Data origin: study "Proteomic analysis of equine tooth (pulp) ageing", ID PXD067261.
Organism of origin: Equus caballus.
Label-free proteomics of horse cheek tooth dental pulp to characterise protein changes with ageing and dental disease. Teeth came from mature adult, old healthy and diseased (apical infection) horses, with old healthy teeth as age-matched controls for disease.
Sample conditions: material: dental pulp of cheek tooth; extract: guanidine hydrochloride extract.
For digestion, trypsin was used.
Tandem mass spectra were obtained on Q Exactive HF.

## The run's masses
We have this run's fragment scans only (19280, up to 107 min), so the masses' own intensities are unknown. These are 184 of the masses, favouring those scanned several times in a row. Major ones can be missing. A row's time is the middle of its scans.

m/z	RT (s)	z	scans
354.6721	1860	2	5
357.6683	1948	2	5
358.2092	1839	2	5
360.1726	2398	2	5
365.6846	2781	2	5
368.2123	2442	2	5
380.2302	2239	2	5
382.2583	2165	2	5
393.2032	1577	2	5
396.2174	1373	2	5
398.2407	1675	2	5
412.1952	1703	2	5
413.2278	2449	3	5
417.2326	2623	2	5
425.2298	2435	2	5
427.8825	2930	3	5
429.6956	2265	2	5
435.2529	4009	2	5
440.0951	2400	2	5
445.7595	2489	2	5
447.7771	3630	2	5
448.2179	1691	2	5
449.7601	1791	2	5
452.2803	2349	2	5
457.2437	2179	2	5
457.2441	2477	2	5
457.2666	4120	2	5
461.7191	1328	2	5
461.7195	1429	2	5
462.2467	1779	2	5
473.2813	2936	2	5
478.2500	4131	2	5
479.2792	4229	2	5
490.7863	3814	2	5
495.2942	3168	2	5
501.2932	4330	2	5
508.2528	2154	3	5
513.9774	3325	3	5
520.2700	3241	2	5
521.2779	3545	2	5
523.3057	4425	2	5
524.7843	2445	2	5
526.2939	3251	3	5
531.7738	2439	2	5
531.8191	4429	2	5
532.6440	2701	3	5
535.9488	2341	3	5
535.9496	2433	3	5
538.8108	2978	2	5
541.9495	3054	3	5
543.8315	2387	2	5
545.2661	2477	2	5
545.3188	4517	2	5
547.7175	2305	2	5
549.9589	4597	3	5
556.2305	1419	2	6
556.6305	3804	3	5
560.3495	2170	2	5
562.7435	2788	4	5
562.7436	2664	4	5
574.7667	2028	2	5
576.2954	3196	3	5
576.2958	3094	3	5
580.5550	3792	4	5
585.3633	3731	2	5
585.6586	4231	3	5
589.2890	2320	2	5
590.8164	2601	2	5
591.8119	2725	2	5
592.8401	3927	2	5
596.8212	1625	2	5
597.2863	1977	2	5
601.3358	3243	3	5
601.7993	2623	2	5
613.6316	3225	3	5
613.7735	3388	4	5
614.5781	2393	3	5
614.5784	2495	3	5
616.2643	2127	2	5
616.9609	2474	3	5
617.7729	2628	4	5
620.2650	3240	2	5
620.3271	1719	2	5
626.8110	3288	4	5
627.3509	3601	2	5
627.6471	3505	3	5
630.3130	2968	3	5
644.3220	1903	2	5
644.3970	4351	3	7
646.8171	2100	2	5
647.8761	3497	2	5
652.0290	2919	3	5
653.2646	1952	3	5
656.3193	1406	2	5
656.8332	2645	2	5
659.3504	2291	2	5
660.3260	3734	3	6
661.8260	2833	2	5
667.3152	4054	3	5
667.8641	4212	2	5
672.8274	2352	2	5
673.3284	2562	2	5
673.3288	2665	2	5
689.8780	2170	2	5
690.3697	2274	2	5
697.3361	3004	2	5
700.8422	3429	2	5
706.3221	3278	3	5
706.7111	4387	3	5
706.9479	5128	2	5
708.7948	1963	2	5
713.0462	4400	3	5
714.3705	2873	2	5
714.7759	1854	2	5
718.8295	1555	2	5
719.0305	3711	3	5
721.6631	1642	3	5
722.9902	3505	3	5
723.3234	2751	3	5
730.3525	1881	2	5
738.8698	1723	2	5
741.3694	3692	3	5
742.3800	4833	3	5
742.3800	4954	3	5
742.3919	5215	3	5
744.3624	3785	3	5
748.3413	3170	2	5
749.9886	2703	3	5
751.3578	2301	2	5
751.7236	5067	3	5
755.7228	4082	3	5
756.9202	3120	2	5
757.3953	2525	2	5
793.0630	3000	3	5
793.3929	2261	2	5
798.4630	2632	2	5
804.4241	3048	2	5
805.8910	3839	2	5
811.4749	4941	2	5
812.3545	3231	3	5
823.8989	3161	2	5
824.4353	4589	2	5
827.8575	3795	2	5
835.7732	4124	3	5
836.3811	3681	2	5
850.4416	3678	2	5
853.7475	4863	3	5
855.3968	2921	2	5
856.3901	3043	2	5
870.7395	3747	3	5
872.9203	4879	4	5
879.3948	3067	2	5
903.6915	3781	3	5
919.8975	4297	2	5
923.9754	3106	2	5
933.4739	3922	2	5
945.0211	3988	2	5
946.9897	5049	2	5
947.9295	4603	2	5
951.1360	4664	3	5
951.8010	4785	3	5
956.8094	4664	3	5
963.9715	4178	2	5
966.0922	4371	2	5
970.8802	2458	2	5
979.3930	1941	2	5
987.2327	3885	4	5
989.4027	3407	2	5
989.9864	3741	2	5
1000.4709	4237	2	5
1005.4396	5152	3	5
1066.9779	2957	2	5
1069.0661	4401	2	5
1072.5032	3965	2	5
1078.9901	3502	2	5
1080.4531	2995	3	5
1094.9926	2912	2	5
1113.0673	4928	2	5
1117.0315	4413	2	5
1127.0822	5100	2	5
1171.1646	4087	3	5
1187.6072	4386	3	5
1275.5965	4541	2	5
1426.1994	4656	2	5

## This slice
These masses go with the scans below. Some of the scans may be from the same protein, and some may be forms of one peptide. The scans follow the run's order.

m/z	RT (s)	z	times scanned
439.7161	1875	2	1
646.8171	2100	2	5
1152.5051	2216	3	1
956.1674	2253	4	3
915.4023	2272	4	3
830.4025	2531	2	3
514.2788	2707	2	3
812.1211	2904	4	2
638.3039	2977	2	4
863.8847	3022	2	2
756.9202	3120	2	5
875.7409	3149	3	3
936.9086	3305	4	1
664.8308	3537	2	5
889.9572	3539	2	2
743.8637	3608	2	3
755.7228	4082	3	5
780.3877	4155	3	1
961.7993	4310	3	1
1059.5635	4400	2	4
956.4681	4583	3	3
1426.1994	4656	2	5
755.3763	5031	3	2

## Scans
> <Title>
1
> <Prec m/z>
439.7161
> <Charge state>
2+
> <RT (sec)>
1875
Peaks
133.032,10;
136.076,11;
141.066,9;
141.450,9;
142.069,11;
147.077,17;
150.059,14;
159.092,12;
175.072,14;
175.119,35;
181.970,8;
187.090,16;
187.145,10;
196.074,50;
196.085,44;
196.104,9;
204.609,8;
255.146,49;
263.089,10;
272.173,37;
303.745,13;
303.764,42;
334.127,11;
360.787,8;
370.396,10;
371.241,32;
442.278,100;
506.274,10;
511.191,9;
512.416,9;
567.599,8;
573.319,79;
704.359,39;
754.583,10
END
Possible sequences:
#1 SSMMAVPR	very strong
Protein: Immunoglobulin heavy constant mu (IGHM, H9GZQ9)
Explained peaks: 147.08 [a2]; 175.07 [b2]; 175.12 [y1]; 255.15 [y2-NH3]; 263.09 [int MM]; 272.17 [y2]; 334.13 [int MMA]; 371.24 [y3]; 442.28 [y4]; 573.32 [y5]; 704.36 [y6]

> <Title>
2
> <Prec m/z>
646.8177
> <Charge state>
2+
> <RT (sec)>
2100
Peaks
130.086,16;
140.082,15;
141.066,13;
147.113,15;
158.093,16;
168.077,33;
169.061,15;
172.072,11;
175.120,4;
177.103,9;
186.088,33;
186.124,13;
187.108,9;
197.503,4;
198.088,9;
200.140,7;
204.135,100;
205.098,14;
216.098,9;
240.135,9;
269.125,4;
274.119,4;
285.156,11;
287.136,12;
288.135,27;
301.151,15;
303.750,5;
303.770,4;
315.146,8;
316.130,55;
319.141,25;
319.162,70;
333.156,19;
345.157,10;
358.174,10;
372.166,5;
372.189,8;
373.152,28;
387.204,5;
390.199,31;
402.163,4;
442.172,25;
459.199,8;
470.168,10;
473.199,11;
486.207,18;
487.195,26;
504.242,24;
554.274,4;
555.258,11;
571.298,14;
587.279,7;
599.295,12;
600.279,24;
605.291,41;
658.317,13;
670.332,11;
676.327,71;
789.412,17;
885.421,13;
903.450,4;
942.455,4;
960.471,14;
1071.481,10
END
Possible sequences:
#1 QGFGNIATNADGK	very strong
Protein: Fibrinogen beta chain (FGB, F6PH38)
Explained peaks: 130.09 [y1-NH3]; 147.11 [y1]; 158.09 [a2]; 168.08 [b2-H2O]; 169.06 [b2-NH3]; 172.07 [int GN]; 177.10 [int GF-CO]; 186.09 [b2]; 186.12 [y2-H2O]; 187.11 [y2-NH3]; 198.09 [int TN-H2O]; 204.14 [y2]; 205.10 [int GF]; 216.10 [int TN]; 269.13 [int ATN-H2O]; 285.16 [int GNI]; 287.14 [int ATN]; 301.15 [y3-H2O]; 315.15 [b3-H2O]; 316.13 [b3-NH3]; 319.14 [int FGN]; 319.16 [y3]; 333.16 [b3]; 358.17 [int ATNA]; 372.17 [b4-H2O]; 372.19 [y4-H2O]; 373.15 [b4-NH3]; 390.20 [y4]; 402.16 [int TNAD]; 486.21 [b5-H2O]; 487.20 [b5-NH3]; 504.24 [y5]; 554.27 [y11^2]; 587.28 [y6-H2O]; 599.30 [b6-H2O]; 600.28 [b6-NH3]; 605.29 [y6]; 658.32 [y7-H2O]; 670.33 [b7-H2O]; 676.33 [y7]; 789.41 [y8]; 885.42 [b9-H2O]; 903.45 [y9]; 960.47 [y10]; 1071.48 [b11-H2O]

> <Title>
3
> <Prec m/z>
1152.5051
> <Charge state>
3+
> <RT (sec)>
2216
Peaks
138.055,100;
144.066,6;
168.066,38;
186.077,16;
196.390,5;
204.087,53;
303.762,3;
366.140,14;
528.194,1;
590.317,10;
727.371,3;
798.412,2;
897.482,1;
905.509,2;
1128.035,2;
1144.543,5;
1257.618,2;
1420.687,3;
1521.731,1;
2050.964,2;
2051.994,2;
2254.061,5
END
Possible sequences:
#1 SSLNQTYIC(cam)SVAHPASSTK with an N-glycan of about 1404 Da, composition not settled, taking the precursor as the M+1 isotope peak	strong
Protein: Immunoglobulin heavy constant mu (IGHM, H9GZQ9)
Explained peaks: 138.06 [HexNAc fragment]; 144.07 [HexNAc fragment]; 168.07 [HexNAc-2H2O]; 186.08 [HexNAc-H2O]; 204.09 [HexNAc]; 366.14 [HexHexNAc]; 528.19 [Hex2HexNAc]; 590.32 [y6]; 727.37 [y7]; 798.41 [y8]; 897.48 [y9]; 1144.54 [y11]; 1257.62 [y12]; 1420.69 [y13]; 1521.73 [y14]; 2050.96 [Y0]; 2254.06 [Y1]

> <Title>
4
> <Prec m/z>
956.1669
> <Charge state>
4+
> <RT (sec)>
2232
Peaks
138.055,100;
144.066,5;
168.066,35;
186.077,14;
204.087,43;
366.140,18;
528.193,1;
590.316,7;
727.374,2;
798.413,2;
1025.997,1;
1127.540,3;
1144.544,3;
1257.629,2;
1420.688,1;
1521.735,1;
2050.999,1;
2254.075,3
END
Possible sequences:
#1 SSLNQTYIC(cam)SVAHPASSTK carrying about 1769 Da of N-glycan of unsettled composition, taking the precursor as the M+2 isotope peak	strong
Protein: Immunoglobulin heavy constant mu (IGHM, H9GZQ9)
Explained peaks: 138.06 [HexNAc fragment]; 144.07 [HexNAc fragment]; 168.07 [HexNAc-2H2O]; 186.08 [HexNAc-H2O]; 204.09 [HexNAc]; 366.14 [HexHexNAc]; 528.19 [Hex2HexNAc]; 590.32 [y6]; 727.37 [y7]; 798.41 [y8]; 1026.00 [Y0^2]; 1127.54 [Y1^2]; 1144.54 [y11]; 1257.63 [y12]; 1420.69 [y13]; 1521.74 [y14]; 2051.00 [Y0]; 2254.08 [Y1]

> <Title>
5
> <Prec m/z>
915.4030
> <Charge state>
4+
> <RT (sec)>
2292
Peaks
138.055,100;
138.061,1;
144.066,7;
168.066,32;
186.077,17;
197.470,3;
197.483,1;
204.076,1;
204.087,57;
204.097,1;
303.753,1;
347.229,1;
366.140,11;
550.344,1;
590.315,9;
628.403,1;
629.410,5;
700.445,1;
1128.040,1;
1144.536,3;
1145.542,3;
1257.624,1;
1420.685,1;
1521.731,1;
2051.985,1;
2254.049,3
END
Possible sequences: not identified

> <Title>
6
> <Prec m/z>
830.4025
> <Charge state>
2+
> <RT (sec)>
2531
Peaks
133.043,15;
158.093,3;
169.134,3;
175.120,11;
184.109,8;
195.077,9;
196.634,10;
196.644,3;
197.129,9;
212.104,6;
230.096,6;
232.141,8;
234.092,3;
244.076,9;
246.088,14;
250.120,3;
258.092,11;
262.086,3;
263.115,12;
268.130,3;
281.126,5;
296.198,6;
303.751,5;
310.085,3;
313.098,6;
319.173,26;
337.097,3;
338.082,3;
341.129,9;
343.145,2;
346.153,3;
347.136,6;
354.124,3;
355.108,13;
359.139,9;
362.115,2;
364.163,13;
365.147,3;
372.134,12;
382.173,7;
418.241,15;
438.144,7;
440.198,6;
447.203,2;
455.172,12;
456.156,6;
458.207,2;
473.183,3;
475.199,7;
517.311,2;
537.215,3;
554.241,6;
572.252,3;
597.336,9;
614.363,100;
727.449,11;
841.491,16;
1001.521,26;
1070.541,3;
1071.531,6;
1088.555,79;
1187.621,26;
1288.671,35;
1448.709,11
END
Possible sequences:
#1 NPC(cam)TVSC(cam)NIPVVSGR	very strong
Protein: Fibrinogen beta chain (FGB, F6PH38)
Explained peaks: 133.04 [imm. C(cam)]; 158.09 [y1-NH3]; 169.13 [int PV-CO]; 175.12 [y1]; 184.11 [a2]; 195.08 [b2-NH3]; 197.13 [int PV]; 212.10 [b2]; 230.10 [int PC(cam)-CO]; 232.14 [y2]; 234.09 [int C(cam)T-CO]; 244.08 [int C(cam)T-H2O]; 258.09 [int PC(cam)]; 262.09 [int C(cam)T]; 296.20 [int PVV]; 319.17 [y3]; 341.13 [int PC(cam)T-H2O]; 354.12 [b3-H2O]; 355.11 [b3-NH3]; 359.14 [int PC(cam)T]; 362.12 [int SC(cam)N]; 372.13 [b3]; 418.24 [y4]; 455.17 [b4-H2O]; 456.16 [b4-NH3]; 458.21 [int PC(cam)TV]; 473.18 [b4]; 475.20 [int SC(cam)NI]; 517.31 [y5]; 554.24 [b5-H2O]; 572.25 [b5]; 597.34 [y6-NH3]; 614.36 [y6]; 727.45 [y7]; 841.49 [y8]; 1001.52 [y9]; 1070.54 [y10-H2O]; 1071.53 [y10-NH3]; 1088.56 [y10]; 1187.62 [y11]; 1288.67 [y12]; 1448.71 [y13]

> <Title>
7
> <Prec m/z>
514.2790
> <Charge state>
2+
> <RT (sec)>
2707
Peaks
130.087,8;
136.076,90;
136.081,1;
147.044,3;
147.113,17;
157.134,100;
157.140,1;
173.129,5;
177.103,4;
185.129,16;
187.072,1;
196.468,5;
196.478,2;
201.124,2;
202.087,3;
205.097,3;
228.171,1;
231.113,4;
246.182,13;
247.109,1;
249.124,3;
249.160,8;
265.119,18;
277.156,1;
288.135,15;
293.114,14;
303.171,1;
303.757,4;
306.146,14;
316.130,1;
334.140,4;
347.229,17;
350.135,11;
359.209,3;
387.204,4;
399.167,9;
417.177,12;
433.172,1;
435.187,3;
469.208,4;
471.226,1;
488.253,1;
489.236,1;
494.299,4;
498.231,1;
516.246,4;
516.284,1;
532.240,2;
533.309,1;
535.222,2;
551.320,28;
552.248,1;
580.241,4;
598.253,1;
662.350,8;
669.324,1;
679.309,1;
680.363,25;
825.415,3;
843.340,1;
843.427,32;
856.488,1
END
Possible sequences:
#1 ALYEGFTVK	very strong
Protein: Fibrinogen beta chain (FGB, F6PH38)
Explained peaks: 130.09 [y1-NH3]; 136.08 [imm. Y]; 147.11 [y1]; 157.13 [a2]; 173.13 [int TV-CO]; 177.10 [int GF-CO]; 185.13 [b2]; 187.07 [int EG]; 201.12 [int TV]; 205.10 [int GF]; 228.17 [y2-H2O]; 231.11 [int FT-H2O]; 246.18 [y2]; 249.12 [int FT]; 249.16 [int LY-CO]; 265.12 [int YE-CO]; 277.16 [int LY]; 288.14 [int GFT-H2O]; 293.11 [int YE]; 306.15 [int GFT]; 316.13 [int EGF-H2O]; 334.14 [int EGF]; 347.23 [y3]; 350.14 [int YEG]; 435.19 [int EGFT]; 494.30 [y4]; 516.25 [b5-H2O]; 533.31 [y5-H2O]; 551.32 [y5]; 662.35 [y6-H2O]; 680.36 [y6]; 825.42 [y7-H2O]; 843.43 [y7]

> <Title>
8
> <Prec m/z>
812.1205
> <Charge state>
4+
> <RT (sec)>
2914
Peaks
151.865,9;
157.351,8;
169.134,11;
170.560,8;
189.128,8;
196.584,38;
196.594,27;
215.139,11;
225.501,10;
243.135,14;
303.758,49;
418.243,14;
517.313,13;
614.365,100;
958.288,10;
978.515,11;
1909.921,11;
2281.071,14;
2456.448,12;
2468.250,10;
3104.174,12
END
Possible sequences:
#1 LESDVSAQM(ox)EYC(cam)RNPC(cam)TVSC(cam)NIPVVSGR isolated at M+1	very weak
#2 LESDVSAQMEYC(cam)RNP(ox)C(cam)TVSC(cam)NIPVVSGR isolated at M+1	very weak
The peaks do not settle the modification site.
Protein: Fibrinogen beta chain (FGB, F6PH38), if the peptide is right
Explained peaks for the first candidate: 215.14 [a2]; 243.14 [b2]; 418.24 [y4]; 517.31 [y5]; 614.37 [y6]

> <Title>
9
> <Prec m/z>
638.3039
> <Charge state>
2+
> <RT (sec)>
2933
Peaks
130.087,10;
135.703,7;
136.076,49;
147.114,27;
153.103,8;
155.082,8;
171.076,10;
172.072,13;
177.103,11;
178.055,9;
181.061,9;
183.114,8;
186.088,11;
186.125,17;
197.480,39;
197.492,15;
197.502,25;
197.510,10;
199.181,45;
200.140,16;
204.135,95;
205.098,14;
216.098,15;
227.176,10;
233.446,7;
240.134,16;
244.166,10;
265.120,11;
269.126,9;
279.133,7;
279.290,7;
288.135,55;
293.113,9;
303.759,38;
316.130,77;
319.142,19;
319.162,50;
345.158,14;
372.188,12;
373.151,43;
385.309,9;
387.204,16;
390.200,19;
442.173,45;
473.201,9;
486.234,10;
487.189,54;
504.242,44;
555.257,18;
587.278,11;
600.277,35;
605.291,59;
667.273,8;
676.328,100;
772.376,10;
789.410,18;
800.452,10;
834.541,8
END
Compared with scan 2, the neutral mass is about 17.03 Da lighter. Recurring here: that scan's y1, y2, y3, y4, y5, y6, y7 and y8. Shifted by that mass: scan 2's b3 to 316.13.
Possible sequences:
#1 (pyro)-QGFGNIATNADGK	very strong
Protein: Fibrinogen beta chain (FGB, F6PH38)
Explained peaks: 130.09 [y1-NH3]; 147.11 [y1]; 172.07 [int GN]; 177.10 [int GF-CO]; 186.09 [int NA]; 186.13 [y2-H2O]; 204.14 [y2]; 205.10 [int GF]; 216.10 [int TN]; 288.14 [a3]; 316.13 [b3]; 319.14 [int FGN]; 319.16 [y3]; 345.16 [a4]; 372.19 [y4-H2O]; 373.15 [b4]; 390.20 [y4]; 486.23 [y5-H2O]; 487.19 [b5]; 504.24 [y5]; 587.28 [y6-H2O]; 600.28 [b6]; 605.29 [y6]; 676.33 [y7]; 789.41 [y8]

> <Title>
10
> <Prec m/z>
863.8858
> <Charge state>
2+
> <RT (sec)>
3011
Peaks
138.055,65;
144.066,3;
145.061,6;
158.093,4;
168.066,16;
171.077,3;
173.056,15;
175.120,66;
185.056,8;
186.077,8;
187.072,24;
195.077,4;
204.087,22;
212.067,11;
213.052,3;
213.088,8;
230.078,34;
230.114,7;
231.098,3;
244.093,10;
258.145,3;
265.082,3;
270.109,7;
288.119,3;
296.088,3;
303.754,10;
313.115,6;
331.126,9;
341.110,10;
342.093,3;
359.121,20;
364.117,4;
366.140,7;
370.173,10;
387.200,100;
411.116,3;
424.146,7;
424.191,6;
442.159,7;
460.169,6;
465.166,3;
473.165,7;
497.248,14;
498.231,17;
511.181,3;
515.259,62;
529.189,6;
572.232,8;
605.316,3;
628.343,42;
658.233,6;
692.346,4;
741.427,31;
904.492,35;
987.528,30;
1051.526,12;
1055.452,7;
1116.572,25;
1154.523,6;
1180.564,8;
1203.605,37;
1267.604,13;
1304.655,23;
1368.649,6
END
Possible sequences:
#1 N(deam)GGETSEM(ox)YLIQPDR	very strong
Protein: Fibrinogen beta chain (FGB, F6PH38)
Explained peaks: 145.06 [a2]; 158.09 [y1-NH3]; 173.06 [b2]; 175.12 [y1]; 187.07 [int GE]; 212.07 [b3-H2O]; 213.05 [b3-NH3]; 213.09 [int PD]; 230.08 [b3]; 231.10 [int ET]; 244.09 [int GGE]; 270.11 [int GET-H2O]; 288.12 [int GET]; 331.13 [a4]; 341.11 [b4-H2O]; 342.09 [b4-NH3]; 359.12 [b4]; 364.12 [int SEM(ox)]; 370.17 [y3-NH3]; 387.20 [y3]; 424.19 [int M(ox)YL]; 442.16 [b5-H2O]; 460.17 [b5]; 465.17 [int TSEM(ox)]; 497.25 [y4-H2O]; 498.23 [y4-NH3]; 515.26 [y4]; 529.19 [b6-H2O]; 628.34 [y5]; 658.23 [b7-H2O]; 741.43 [y6]; 904.49 [y7]; 987.53 [y8-CH4SO]; 1051.53 [y8]; 1116.57 [y9-CH4SO]; 1180.56 [y9]; 1203.61 [y10-CH4SO]; 1267.60 [y10]; 1304.66 [y11-CH4SO]; 1368.65 [y11]

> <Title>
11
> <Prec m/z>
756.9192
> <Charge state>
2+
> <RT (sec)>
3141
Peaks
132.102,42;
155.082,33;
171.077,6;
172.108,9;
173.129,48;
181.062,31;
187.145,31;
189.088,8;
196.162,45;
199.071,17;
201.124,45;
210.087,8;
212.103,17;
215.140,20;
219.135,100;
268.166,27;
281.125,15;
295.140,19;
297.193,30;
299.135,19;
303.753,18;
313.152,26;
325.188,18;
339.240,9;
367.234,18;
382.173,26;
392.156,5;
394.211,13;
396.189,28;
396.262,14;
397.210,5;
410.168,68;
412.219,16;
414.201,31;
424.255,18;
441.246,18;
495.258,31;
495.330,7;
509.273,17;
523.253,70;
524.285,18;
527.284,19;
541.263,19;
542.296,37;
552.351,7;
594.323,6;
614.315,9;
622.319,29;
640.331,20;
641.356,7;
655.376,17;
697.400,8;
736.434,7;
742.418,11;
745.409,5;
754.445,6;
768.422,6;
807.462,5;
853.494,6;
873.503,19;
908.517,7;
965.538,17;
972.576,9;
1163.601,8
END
Possible sequences:
#1 ESGPGLVKPSQTLSL	strong
Protein: Immunoglobulin heavy constant mu (IGHM, H9GZQ9)
Explained peaks: 132.10 [y1]; 189.09 [a2]; 199.07 [b2-H2O]; 201.12 [y2-H2O]; 212.10 [int GPG]; 219.14 [y2]; 268.17 [int PGL]; 295.14 [int PSQ-H2O]; 299.14 [int SGPG]; 313.15 [int PSQ]; 325.19 [int GPGL]; 367.23 [int PGLV]; 410.17 [b5-H2O]; 414.20 [int PSQT]; 441.25 [int KPSQ]; 495.33 [int PGLVK]; 523.25 [b6-H2O]; 527.28 [int PSQTL]; 541.26 [b6]; 614.32 [int PSQTLS]; 622.32 [b7-H2O]; 640.33 [b7]; 745.41 [y7]; 768.42 [b8]; 873.50 [y8]; 972.58 [y9]; 1163.60 [b12-H2O]

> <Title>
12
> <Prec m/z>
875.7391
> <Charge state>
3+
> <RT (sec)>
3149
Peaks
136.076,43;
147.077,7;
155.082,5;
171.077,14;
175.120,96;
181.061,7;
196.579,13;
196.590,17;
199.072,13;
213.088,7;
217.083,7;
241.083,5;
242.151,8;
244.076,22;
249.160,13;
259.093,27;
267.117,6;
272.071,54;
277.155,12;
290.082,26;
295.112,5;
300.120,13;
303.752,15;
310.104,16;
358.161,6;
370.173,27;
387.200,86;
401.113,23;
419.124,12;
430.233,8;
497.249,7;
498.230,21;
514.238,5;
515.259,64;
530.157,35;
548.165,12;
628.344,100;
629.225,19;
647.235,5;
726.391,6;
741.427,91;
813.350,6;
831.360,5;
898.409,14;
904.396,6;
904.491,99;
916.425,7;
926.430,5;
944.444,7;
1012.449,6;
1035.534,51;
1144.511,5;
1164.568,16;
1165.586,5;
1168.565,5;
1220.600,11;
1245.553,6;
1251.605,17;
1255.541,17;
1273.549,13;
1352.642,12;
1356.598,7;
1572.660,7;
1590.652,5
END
Compared with scan 10, this peptide measures about 898.44 Da heavier. Recurring here: scan 10's y1, y3, y4, y5, y6 and y7.
Possible sequences:
#1 EC(cam)EEVIRNGGETSEMYLIQPDR	very strong
Protein: Fibrinogen beta chain (FGB, F6PH38)
Explained peaks: 136.08 [imm. Y]; 175.12 [y1]; 199.07 [int SE-H2O]; 213.09 [int PD]; 217.08 [int SE]; 241.08 [int EE-H2O]; 242.15 [int IQ]; 249.16 [int YL-CO]; 259.09 [int EE]; 267.12 [int MY-CO]; 272.07 [b2-H2O]; 277.16 [int YL]; 290.08 [b2]; 295.11 [int MY]; 358.16 [int EEV]; 370.17 [y3-NH3]; 387.20 [y3]; 401.11 [b3-H2O]; 419.12 [b3]; 497.25 [y4-H2O]; 498.23 [y4-NH3]; 515.26 [y4]; 530.16 [b4-H2O]; 548.17 [b4]; 628.34 [y5]; 629.23 [b5-H2O]; 647.24 [b5]; 741.43 [y6]; 898.41 [b7-H2O]; 904.49 [y7]; 916.43 [b7]; 1012.45 [b8-H2O]; 1035.53 [y8]; 1144.51 [b10]; 1164.57 [y9]; 1168.57 [y20^2]; 1245.55 [a11]; 1251.61 [y10]; 1255.54 [b11-H2O]; 1273.55 [b11]; 1352.64 [y11]; 1356.60 [b12-H2O]; 1572.66 [b14-H2O]

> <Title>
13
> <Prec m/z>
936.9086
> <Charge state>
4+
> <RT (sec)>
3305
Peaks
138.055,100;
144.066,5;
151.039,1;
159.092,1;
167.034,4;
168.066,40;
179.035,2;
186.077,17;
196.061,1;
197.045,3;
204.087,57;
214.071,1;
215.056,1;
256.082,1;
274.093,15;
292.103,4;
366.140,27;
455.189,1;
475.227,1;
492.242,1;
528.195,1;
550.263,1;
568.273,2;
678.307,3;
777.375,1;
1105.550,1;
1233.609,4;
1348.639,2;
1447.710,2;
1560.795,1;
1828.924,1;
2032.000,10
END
Possible sequences: not identified

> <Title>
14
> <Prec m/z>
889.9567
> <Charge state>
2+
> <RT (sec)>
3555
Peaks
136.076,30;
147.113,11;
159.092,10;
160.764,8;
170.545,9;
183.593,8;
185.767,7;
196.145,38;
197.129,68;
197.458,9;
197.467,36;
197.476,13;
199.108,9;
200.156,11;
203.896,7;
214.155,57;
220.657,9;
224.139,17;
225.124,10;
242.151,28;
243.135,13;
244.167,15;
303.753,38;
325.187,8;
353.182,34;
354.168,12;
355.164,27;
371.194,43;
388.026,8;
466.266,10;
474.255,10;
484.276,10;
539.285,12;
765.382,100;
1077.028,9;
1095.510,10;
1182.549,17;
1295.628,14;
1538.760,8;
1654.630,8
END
Possible sequences:
#1 QIEILSGSWPEQTYK	very strong
Protein: Complement factor H (CFH, F7E3H8)
Explained peaks: 136.08 [imm. Y]; 147.11 [y1]; 159.09 [imm. W]; 214.16 [a2]; 224.14 [b2-H2O]; 225.12 [b2-NH3]; 242.15 [b2]; 243.14 [int IE]; 353.18 [b3-H2O]; 354.17 [b3-NH3]; 355.16 [int PEQ]; 371.19 [b3]; 466.27 [b4-H2O]; 484.28 [b4]; 539.29 [y4]; 765.38 [y6]; 1095.51 [y9]; 1182.55 [y10]; 1295.63 [y11]

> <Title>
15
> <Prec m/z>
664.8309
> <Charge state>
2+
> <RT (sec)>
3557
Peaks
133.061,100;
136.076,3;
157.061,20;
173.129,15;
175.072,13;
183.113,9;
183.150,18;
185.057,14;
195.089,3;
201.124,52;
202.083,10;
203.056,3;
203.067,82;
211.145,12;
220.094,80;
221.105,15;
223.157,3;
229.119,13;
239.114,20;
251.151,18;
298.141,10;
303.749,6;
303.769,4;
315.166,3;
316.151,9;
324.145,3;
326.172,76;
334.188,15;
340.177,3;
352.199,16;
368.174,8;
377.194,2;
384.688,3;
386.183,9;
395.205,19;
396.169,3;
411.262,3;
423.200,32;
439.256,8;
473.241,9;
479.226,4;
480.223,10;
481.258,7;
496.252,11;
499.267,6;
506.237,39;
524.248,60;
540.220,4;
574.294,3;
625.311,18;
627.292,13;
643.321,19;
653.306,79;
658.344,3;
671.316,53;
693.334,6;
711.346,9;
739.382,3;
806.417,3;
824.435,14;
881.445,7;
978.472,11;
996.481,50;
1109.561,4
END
Possible sequences:
#1 GDIHTFPLDLSN	very strong
Protein: Immunoglobulin heavy constant mu (IGHM, H9GZQ9)
Explained peaks: 133.06 [y1]; 173.13 [int LS-CO]; 183.11 [int LS-H2O]; 183.15 [int PL-CO]; 201.12 [int LS]; 202.08 [y2-H2O]; 203.07 [y2-NH3]; 211.15 [int PL]; 220.09 [y2]; 221.11 [int HT-H2O]; 223.16 [int IH-CO]; 229.12 [int DI]; 239.11 [int HT]; 251.15 [int IH]; 315.17 [y3-H2O]; 316.15 [y3-NH3]; 326.17 [int PLD]; 334.19 [int IHT-H2O]; 352.20 [int IHT]; 368.17 [int HTF-H2O]; 384.69 [b7^2]; 386.18 [int HTF]; 395.21 [a4]; 423.20 [b4]; 439.26 [int PLDL]; 473.24 [int FPLD]; 496.25 [a5]; 499.27 [int IHTF]; 506.24 [b5-H2O]; 524.25 [b5]; 643.32 [a6]; 653.31 [b6-H2O]; 658.34 [y6]; 671.32 [b6]; 978.47 [b9-H2O]; 996.48 [b9]; 1109.56 [b10]

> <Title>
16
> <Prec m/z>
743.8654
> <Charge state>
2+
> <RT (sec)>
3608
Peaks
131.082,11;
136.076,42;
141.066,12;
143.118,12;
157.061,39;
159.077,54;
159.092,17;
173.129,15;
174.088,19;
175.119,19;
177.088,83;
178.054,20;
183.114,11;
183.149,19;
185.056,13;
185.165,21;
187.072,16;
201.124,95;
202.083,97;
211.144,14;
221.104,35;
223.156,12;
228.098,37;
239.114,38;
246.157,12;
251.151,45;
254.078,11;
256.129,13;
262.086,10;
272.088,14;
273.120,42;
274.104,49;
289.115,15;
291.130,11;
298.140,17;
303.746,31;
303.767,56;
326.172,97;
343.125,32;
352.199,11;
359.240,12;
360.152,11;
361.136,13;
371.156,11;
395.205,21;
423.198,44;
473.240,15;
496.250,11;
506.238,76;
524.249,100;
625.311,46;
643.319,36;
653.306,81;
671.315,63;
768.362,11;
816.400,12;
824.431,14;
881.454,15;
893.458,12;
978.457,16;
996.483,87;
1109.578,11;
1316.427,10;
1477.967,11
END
Compared with scan 15, the neutral mass is about 158.07 Da heavier. Recurring here: that scan's b4, b5, b6, b9 and b10. Shifted by that mass: scan 15's y1 to 291.13 (y3 here), y6 to 816.40 (y8 here).
Possible sequences:
#1 GDIHTFPLDLSNSA	very strong
Protein: Immunoglobulin heavy constant mu (IGHM, H9GZQ9)
Explained peaks: 159.08 [y2-H2O]; 173.13 [int LS-CO]; 174.09 [int SN-CO]; 177.09 [y2]; 183.11 [int LS-H2O]; 183.15 [int PL-CO]; 201.12 [int LS]; 202.08 [int SN]; 211.14 [int PL]; 221.10 [int HT-H2O]; 223.16 [int IH-CO]; 239.11 [int HT]; 251.15 [int IH]; 273.12 [y3-H2O]; 274.10 [y3-NH3]; 289.12 [int SNS]; 291.13 [y3]; 326.17 [int PLD]; 352.20 [int IHT]; 360.15 [y4-H2O]; 361.14 [y4-NH3]; 395.21 [a4]; 423.20 [b4]; 473.24 [y5-H2O]; 496.25 [a5]; 506.24 [b5-H2O]; 524.25 [b5]; 643.32 [a6]; 653.31 [b6-H2O]; 671.32 [b6]; 768.36 [b7]; 816.40 [y8]; 881.45 [b8]; 978.46 [b9-H2O]; 996.48 [b9]; 1109.58 [b10]

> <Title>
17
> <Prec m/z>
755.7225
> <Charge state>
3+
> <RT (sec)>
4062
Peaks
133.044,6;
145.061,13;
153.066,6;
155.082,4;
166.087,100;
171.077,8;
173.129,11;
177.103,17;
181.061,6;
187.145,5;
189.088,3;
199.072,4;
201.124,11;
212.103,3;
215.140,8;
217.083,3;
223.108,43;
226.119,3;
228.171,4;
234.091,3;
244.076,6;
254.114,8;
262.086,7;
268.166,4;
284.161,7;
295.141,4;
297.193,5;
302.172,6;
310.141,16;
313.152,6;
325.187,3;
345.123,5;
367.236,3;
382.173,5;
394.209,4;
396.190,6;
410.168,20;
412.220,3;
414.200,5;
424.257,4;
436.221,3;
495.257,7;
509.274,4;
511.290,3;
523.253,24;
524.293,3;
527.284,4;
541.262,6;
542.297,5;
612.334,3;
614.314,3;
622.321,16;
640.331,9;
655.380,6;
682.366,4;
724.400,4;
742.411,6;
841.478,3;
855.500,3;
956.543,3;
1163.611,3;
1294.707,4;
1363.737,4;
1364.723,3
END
Possible sequences:
#1 ESGPGLVKPSQTLSLTC(cam)TVSGF	strong
Protein: Immunoglobulin heavy constant mu (IGHM, H9GZQ9)
Explained peaks: 133.04 [imm. C(cam)]; 145.06 [int SG]; 155.08 [int GP]; 166.09 [y1]; 173.13 [int LS-CO]; 187.15 [int TL-CO]; 189.09 [a2]; 199.07 [b2-H2O]; 201.12 [int LS]; 212.10 [int GPG]; 215.14 [int TL]; 217.08 [b2]; 223.11 [y2]; 228.17 [int VK]; 234.09 [int TC(cam)-CO]; 244.08 [int TC(cam)-H2O]; 262.09 [int TC(cam)]; 268.17 [int PGL]; 284.16 [int TLS-H2O]; 295.14 [int PSQ-H2O]; 302.17 [int TLS]; 310.14 [y3]; 313.15 [int PSQ]; 325.19 [int GPGL]; 367.24 [int PGLV]; 410.17 [b5-H2O]; 414.20 [int PSQT]; 523.25 [b6-H2O]; 527.28 [int PSQTL]; 541.26 [b6]; 612.33 [a7]; 614.31 [int PSQTLS]; 622.32 [b7-H2O]; 640.33 [b7]; 682.37 [b14-H2O^2]; 1163.61 [b12-H2O]; 1294.71 [b13]; 1363.74 [b14-H2O]

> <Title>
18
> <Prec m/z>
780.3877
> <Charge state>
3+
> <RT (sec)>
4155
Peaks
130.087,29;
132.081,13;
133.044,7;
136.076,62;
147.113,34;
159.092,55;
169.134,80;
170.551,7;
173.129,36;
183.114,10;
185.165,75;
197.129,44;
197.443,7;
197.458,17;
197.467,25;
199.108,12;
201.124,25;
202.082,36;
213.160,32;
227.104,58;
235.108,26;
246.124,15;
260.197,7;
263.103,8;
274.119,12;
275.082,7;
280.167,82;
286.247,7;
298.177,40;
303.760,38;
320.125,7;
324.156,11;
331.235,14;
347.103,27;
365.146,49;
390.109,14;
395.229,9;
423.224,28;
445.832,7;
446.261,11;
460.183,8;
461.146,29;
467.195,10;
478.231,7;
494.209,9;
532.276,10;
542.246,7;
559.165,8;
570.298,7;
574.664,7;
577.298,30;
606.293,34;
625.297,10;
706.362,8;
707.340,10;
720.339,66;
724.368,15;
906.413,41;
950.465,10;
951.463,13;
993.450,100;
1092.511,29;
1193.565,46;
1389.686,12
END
Possible sequences:
#1 LVSNYFPEPVTVSWNC(cam)DALK	very strong
Protein: Immunoglobulin heavy constant mu (IGHM, H9GZQ9)
Explained peaks: 130.09 [y1-NH3]; 133.04 [imm. C(cam)]; 136.08 [imm. Y]; 147.11 [y1]; 159.09 [imm. W]; 169.13 [int PV-CO]; 173.13 [int VT-CO]; 183.11 [int VT-H2O]; 185.17 [a2]; 197.13 [int PV]; 199.11 [int PE-CO]; 201.12 [int VT]; 202.08 [int SN]; 213.16 [b2]; 227.10 [int PE]; 246.12 [int SW-CO]; 260.20 [y2]; 274.12 [int SW]; 275.08 [int NC(cam)]; 280.17 [int PVT-H2O]; 298.18 [int PVT]; 324.16 [int PEP]; 331.24 [y3]; 347.10 [int C(cam)DA]; 365.15 [int SNY]; 390.11 [int NC(cam)D]; 423.22 [int PEPV]; 446.26 [y4]; 461.15 [int NC(cam)DA]; 577.30 [b5]; 606.29 [y5]; 706.36 [b6-H2O]; 707.34 [b6-NH3]; 720.34 [y6]; 724.37 [b6]; 906.41 [y7]; 950.47 [b8]; 993.45 [y8]; 1092.51 [y9]; 1193.57 [y10]; 1389.69 [y12]

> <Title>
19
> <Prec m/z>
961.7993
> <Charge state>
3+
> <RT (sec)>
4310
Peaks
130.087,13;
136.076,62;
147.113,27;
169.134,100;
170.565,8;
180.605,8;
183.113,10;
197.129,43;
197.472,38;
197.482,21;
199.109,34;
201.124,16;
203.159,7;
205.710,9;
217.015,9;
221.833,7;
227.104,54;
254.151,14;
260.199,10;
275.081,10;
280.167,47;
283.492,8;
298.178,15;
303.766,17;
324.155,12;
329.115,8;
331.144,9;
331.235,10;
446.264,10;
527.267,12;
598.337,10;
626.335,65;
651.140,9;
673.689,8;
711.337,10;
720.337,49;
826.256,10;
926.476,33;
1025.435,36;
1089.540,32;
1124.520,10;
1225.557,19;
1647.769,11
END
Relative to scan 18, this peptide measures about 544.23 Da heavier. Recurring here: that scan's y1, y2, y3, y4 and y6.
Possible sequences:
#1 VPVGC(cam)LVSNYFPEPVTVSW(diox)NC(cam)DALK	strong
Protein: Immunoglobulin heavy constant mu (IGHM, H9GZQ9)
Explained peaks: 130.09 [y1-NH3]; 136.08 [imm. Y]; 147.11 [y1]; 169.13 [a2]; 183.11 [int VT-H2O]; 197.13 [b2]; 199.11 [int PE-CO]; 201.12 [int VT]; 227.10 [int PE]; 254.15 [int PVG]; 260.20 [y2]; 275.08 [int NC(cam)]; 280.17 [int PVT-H2O]; 298.18 [int PVT]; 324.16 [int PEP]; 331.14 [int GC(cam)L]; 331.24 [y3]; 446.26 [y4]; 527.27 [int PVGC(cam)L]; 598.34 [a6]; 626.34 [b6]; 711.34 [y12^2]; 720.34 [y6]; 926.48 [b9]; 1025.44 [y8]; 1089.54 [b10]; 1124.52 [y9]; 1225.56 [y10]; 1647.77 [y14]

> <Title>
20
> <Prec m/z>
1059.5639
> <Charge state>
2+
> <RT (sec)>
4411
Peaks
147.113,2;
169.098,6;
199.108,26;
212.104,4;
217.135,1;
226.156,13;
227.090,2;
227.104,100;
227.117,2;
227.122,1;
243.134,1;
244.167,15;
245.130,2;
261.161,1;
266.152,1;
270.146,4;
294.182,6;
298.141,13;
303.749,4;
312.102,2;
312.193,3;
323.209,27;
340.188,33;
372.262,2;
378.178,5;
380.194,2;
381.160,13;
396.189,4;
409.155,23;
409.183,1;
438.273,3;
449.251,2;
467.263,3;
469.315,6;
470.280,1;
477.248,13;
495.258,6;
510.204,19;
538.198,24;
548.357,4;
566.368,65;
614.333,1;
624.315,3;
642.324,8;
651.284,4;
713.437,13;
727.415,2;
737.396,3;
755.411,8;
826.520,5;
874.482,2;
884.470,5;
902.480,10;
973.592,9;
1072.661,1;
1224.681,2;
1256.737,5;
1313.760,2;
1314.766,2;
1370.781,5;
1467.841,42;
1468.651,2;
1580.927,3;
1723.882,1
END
Possible sequences:
#1 C(pyrocam)PAPELPGGPSVFIFPPKPK	moderate
Protein: Immunoglobulin heavy constant mu (IGHM, H9GZQ9), if the peptide is right
Explained peaks: 147.11 [y1]; 212.10 [int PGG]; 226.16 [y2-H2O]; 244.17 [y2]; 266.15 [int PAP]; 298.14 [int APE]; 312.10 [b3]; 323.21 [int PPK]; 340.19 [int PEL]; 372.26 [y3]; 381.16 [a4]; 396.19 [int PGGPS]; 409.16 [b4]; 469.32 [y4]; 470.28 [int FPPK]; 495.26 [int PGGPSV]; 510.20 [a5]; 538.20 [b5]; 566.37 [y5]; 651.28 [b6]; 713.44 [y6]; 826.52 [y7]; 973.59 [y8]; 1072.66 [y9]; 1256.74 [y11]; 1313.76 [y12]; 1314.77 [y12 13C]; 1370.78 [y13]; 1467.84 [y14]; 1580.93 [y15]

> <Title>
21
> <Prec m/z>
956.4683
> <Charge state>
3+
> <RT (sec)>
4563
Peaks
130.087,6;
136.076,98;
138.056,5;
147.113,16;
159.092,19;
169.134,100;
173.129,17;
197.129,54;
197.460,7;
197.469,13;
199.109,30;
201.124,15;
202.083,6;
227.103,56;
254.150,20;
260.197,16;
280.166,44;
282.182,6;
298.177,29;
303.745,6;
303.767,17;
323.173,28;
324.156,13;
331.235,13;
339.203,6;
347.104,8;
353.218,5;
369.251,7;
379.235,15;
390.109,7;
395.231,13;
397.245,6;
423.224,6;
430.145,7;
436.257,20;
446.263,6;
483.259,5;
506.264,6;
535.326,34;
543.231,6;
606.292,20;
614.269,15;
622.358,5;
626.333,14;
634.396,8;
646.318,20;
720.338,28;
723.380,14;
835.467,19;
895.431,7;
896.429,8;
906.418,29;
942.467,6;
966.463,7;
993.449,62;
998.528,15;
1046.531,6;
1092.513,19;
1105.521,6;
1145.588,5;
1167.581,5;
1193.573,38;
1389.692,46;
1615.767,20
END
Possible sequences: unidentified

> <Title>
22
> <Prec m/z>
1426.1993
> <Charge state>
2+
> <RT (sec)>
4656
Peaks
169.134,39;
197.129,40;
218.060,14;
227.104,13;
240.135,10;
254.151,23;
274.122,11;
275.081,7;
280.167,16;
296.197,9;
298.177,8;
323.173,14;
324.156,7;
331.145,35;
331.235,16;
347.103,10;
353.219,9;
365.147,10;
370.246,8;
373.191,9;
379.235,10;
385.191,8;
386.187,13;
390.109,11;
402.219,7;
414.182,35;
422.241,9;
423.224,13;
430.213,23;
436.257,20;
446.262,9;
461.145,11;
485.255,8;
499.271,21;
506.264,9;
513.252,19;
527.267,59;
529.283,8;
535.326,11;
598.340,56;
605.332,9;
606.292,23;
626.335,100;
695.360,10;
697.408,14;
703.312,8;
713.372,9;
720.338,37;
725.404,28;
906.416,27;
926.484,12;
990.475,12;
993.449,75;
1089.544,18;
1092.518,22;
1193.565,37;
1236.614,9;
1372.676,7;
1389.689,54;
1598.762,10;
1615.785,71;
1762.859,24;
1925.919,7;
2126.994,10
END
Relative to scan 19, the neutral mass is about 31.99 Da lighter. The peaks in common include scan 19's b2, b6, b9, b10, y3, y4 and y6. Shifted by that mass: that scan's y8 to 993.45, y9 to 1092.52, y10 to 1193.57, y14 to 1615.79.
Possible sequences:
#1 VPVGC(cam)LVSNYFPEPVTVSWNC(cam)DALK	very strong
Protein: Immunoglobulin heavy constant mu (IGHM, H9GZQ9)
Explained peaks: 169.13 [a2]; 197.13 [b2]; 218.06 [int GC(cam)]; 227.10 [int PE]; 254.15 [int PVG]; 274.12 [int C(cam)L]; 275.08 [int NC(cam)]; 280.17 [int PVT-H2O]; 296.20 [b3]; 298.18 [int PVT]; 324.16 [int PEP]; 331.15 [int GC(cam)L]; 331.24 [y3]; 347.10 [int C(cam)DA]; 353.22 [b4]; 365.15 [int SNY]; 373.19 [int C(cam)LV]; 390.11 [int NC(cam)D]; 414.18 [int PVGC(cam)]; 423.22 [int PEPV]; 430.21 [int VGC(cam)L]; 446.26 [y4]; 461.15 [int NC(cam)DA]; 485.26 [a5]; 513.25 [b5]; 527.27 [int PVGC(cam)L]; 598.34 [a6]; 606.29 [y5]; 626.34 [b6]; 697.41 [a7]; 703.31 [y6-NH3]; 720.34 [y6]; 725.40 [b7]; 906.42 [y7]; 926.48 [b9]; 993.45 [y8]; 1089.54 [b10]; 1092.52 [y9]; 1193.57 [y10]; 1236.61 [b11]; 1389.69 [y12]; 1598.76 [y14-NH3]; 1615.79 [y14]; 1762.86 [y15]; 1925.92 [y16]; 2126.99 [y18]

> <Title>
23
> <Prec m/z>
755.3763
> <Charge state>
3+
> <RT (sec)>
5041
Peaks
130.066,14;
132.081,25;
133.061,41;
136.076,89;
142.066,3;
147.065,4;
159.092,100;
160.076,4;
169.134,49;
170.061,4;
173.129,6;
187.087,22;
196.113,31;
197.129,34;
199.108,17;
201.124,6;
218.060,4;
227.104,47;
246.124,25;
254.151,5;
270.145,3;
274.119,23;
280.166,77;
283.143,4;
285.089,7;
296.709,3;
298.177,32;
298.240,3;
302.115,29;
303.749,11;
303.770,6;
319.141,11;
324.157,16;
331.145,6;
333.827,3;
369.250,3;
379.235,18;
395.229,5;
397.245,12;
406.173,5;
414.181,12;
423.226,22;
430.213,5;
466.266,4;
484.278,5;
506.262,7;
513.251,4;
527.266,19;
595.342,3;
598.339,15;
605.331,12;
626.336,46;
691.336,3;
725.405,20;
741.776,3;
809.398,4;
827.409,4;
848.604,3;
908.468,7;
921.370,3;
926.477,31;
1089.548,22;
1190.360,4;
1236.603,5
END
Compared with scan 22, this peptide measures about 587.28 Da lighter. Shared peaks include that scan's b2, b5, b6, b7, b9, b10 and b11. Shifted by that mass: that scan's y6 to 133.06 (y1 here), y7 to 319.14 (y2 here), y8 to 406.17 (y3 here).
Possible sequences:
#1 VPVGC(cam)LVSNYFPEPVTVSWN	very strong
Protein: Immunoglobulin heavy constant mu (IGHM, H9GZQ9)
Explained peaks: 133.06 [y1]; 136.08 [imm. Y]; 159.09 [imm. W]; 169.13 [a2]; 173.13 [int VT-CO]; 197.13 [b2]; 199.11 [int PE-CO]; 201.12 [int VT]; 218.06 [int GC(cam)]; 227.10 [int PE]; 246.12 [int SW-CO]; 254.15 [int PVG]; 274.12 [int SW]; 280.17 [int PVT-H2O]; 298.18 [int PVT]; 302.12 [y2-NH3]; 319.14 [y2]; 324.16 [int PEP]; 331.15 [int GC(cam)L]; 397.25 [int PVTV]; 406.17 [y3]; 414.18 [int PVGC(cam)]; 423.23 [int PEPV]; 430.21 [int VGC(cam)L]; 484.28 [int PVTVS]; 513.25 [b5]; 527.27 [int PVGC(cam)L]; 598.34 [a6]; 626.34 [b6]; 725.41 [b7]; 908.47 [b9-H2O]; 926.48 [b9]; 1089.55 [b10]; 1236.60 [b11]

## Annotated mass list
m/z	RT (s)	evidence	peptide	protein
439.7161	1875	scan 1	SSMMAVPR	IGHM
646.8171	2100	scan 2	QGFGNIATNADGK	FGB
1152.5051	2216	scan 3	SSLNQTYIC(cam)SVAHPASSTK, glycosylated (about 1404 Da of glycan, composition uncertain), taking the precursor as the M+1 isotope peak	IGHM
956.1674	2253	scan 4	SSLNQTYIC(cam)SVAHPASSTK carrying about 1769 Da of N-glycan of unsettled composition, taking the precursor as the M+2 isotope peak	IGHM
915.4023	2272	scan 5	unknown	-
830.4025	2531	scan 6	NPC(cam)TVSC(cam)NIPVVSGR	FGB
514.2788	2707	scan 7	ALYEGFTVK	FGB
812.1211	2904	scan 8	LESDVSAQM(ox)EYC(cam)RNPC(cam)TVSC(cam)NIPVVSGR isolated at M+1 (only a guess)	FGB, if the peptide is right
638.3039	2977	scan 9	(pyro)-QGFGNIATNADGK	FGB
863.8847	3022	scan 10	N(deam)GGETSEM(ox)YLIQPDR	FGB
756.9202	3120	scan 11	ESGPGLVKPSQTLSL	IGHM
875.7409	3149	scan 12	EC(cam)EEVIRNGGETSEMYLIQPDR	FGB
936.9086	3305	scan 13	unknown	-
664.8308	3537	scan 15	GDIHTFPLDLSN	IGHM
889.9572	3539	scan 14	QIEILSGSWPEQTYK	CFH
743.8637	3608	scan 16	GDIHTFPLDLSNSA	IGHM
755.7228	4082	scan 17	ESGPGLVKPSQTLSLTC(cam)TVSGF	IGHM
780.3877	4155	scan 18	LVSNYFPEPVTVSWNC(cam)DALK	IGHM
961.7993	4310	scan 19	VPVGC(cam)LVSNYFPEPVTVSW(diox)NC(cam)DALK	IGHM
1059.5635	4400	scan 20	C(pyrocam)PAPELPGGPSVFIFPPKPK (uncertain)	IGHM, if the peptide is right
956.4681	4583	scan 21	unknown	-
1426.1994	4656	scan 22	VPVGC(cam)LVSNYFPEPVTVSWNC(cam)DALK	IGHM
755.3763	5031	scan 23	VPVGC(cam)LVSNYFPEPVTVSWN	IGHM

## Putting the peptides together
- Scans 1, 3, 4, 11, 15, 16, 17, 18, 19, 22 and 23: 9 peptides of Immunoglobulin heavy constant mu (IGHM, H9GZQ9). These scans cover residues 25-46, 152-190 and 195-221 of its 525 residues. Scan 20 may belong here too.
- Scans 2, 6, 7, 9, 10 and 12: 5 peptides of Fibrinogen beta chain (FGB, F6PH38). These scans cover residues 229-265, 305-317 and 358-366 of its 495 residues. Scan 8 may belong here too.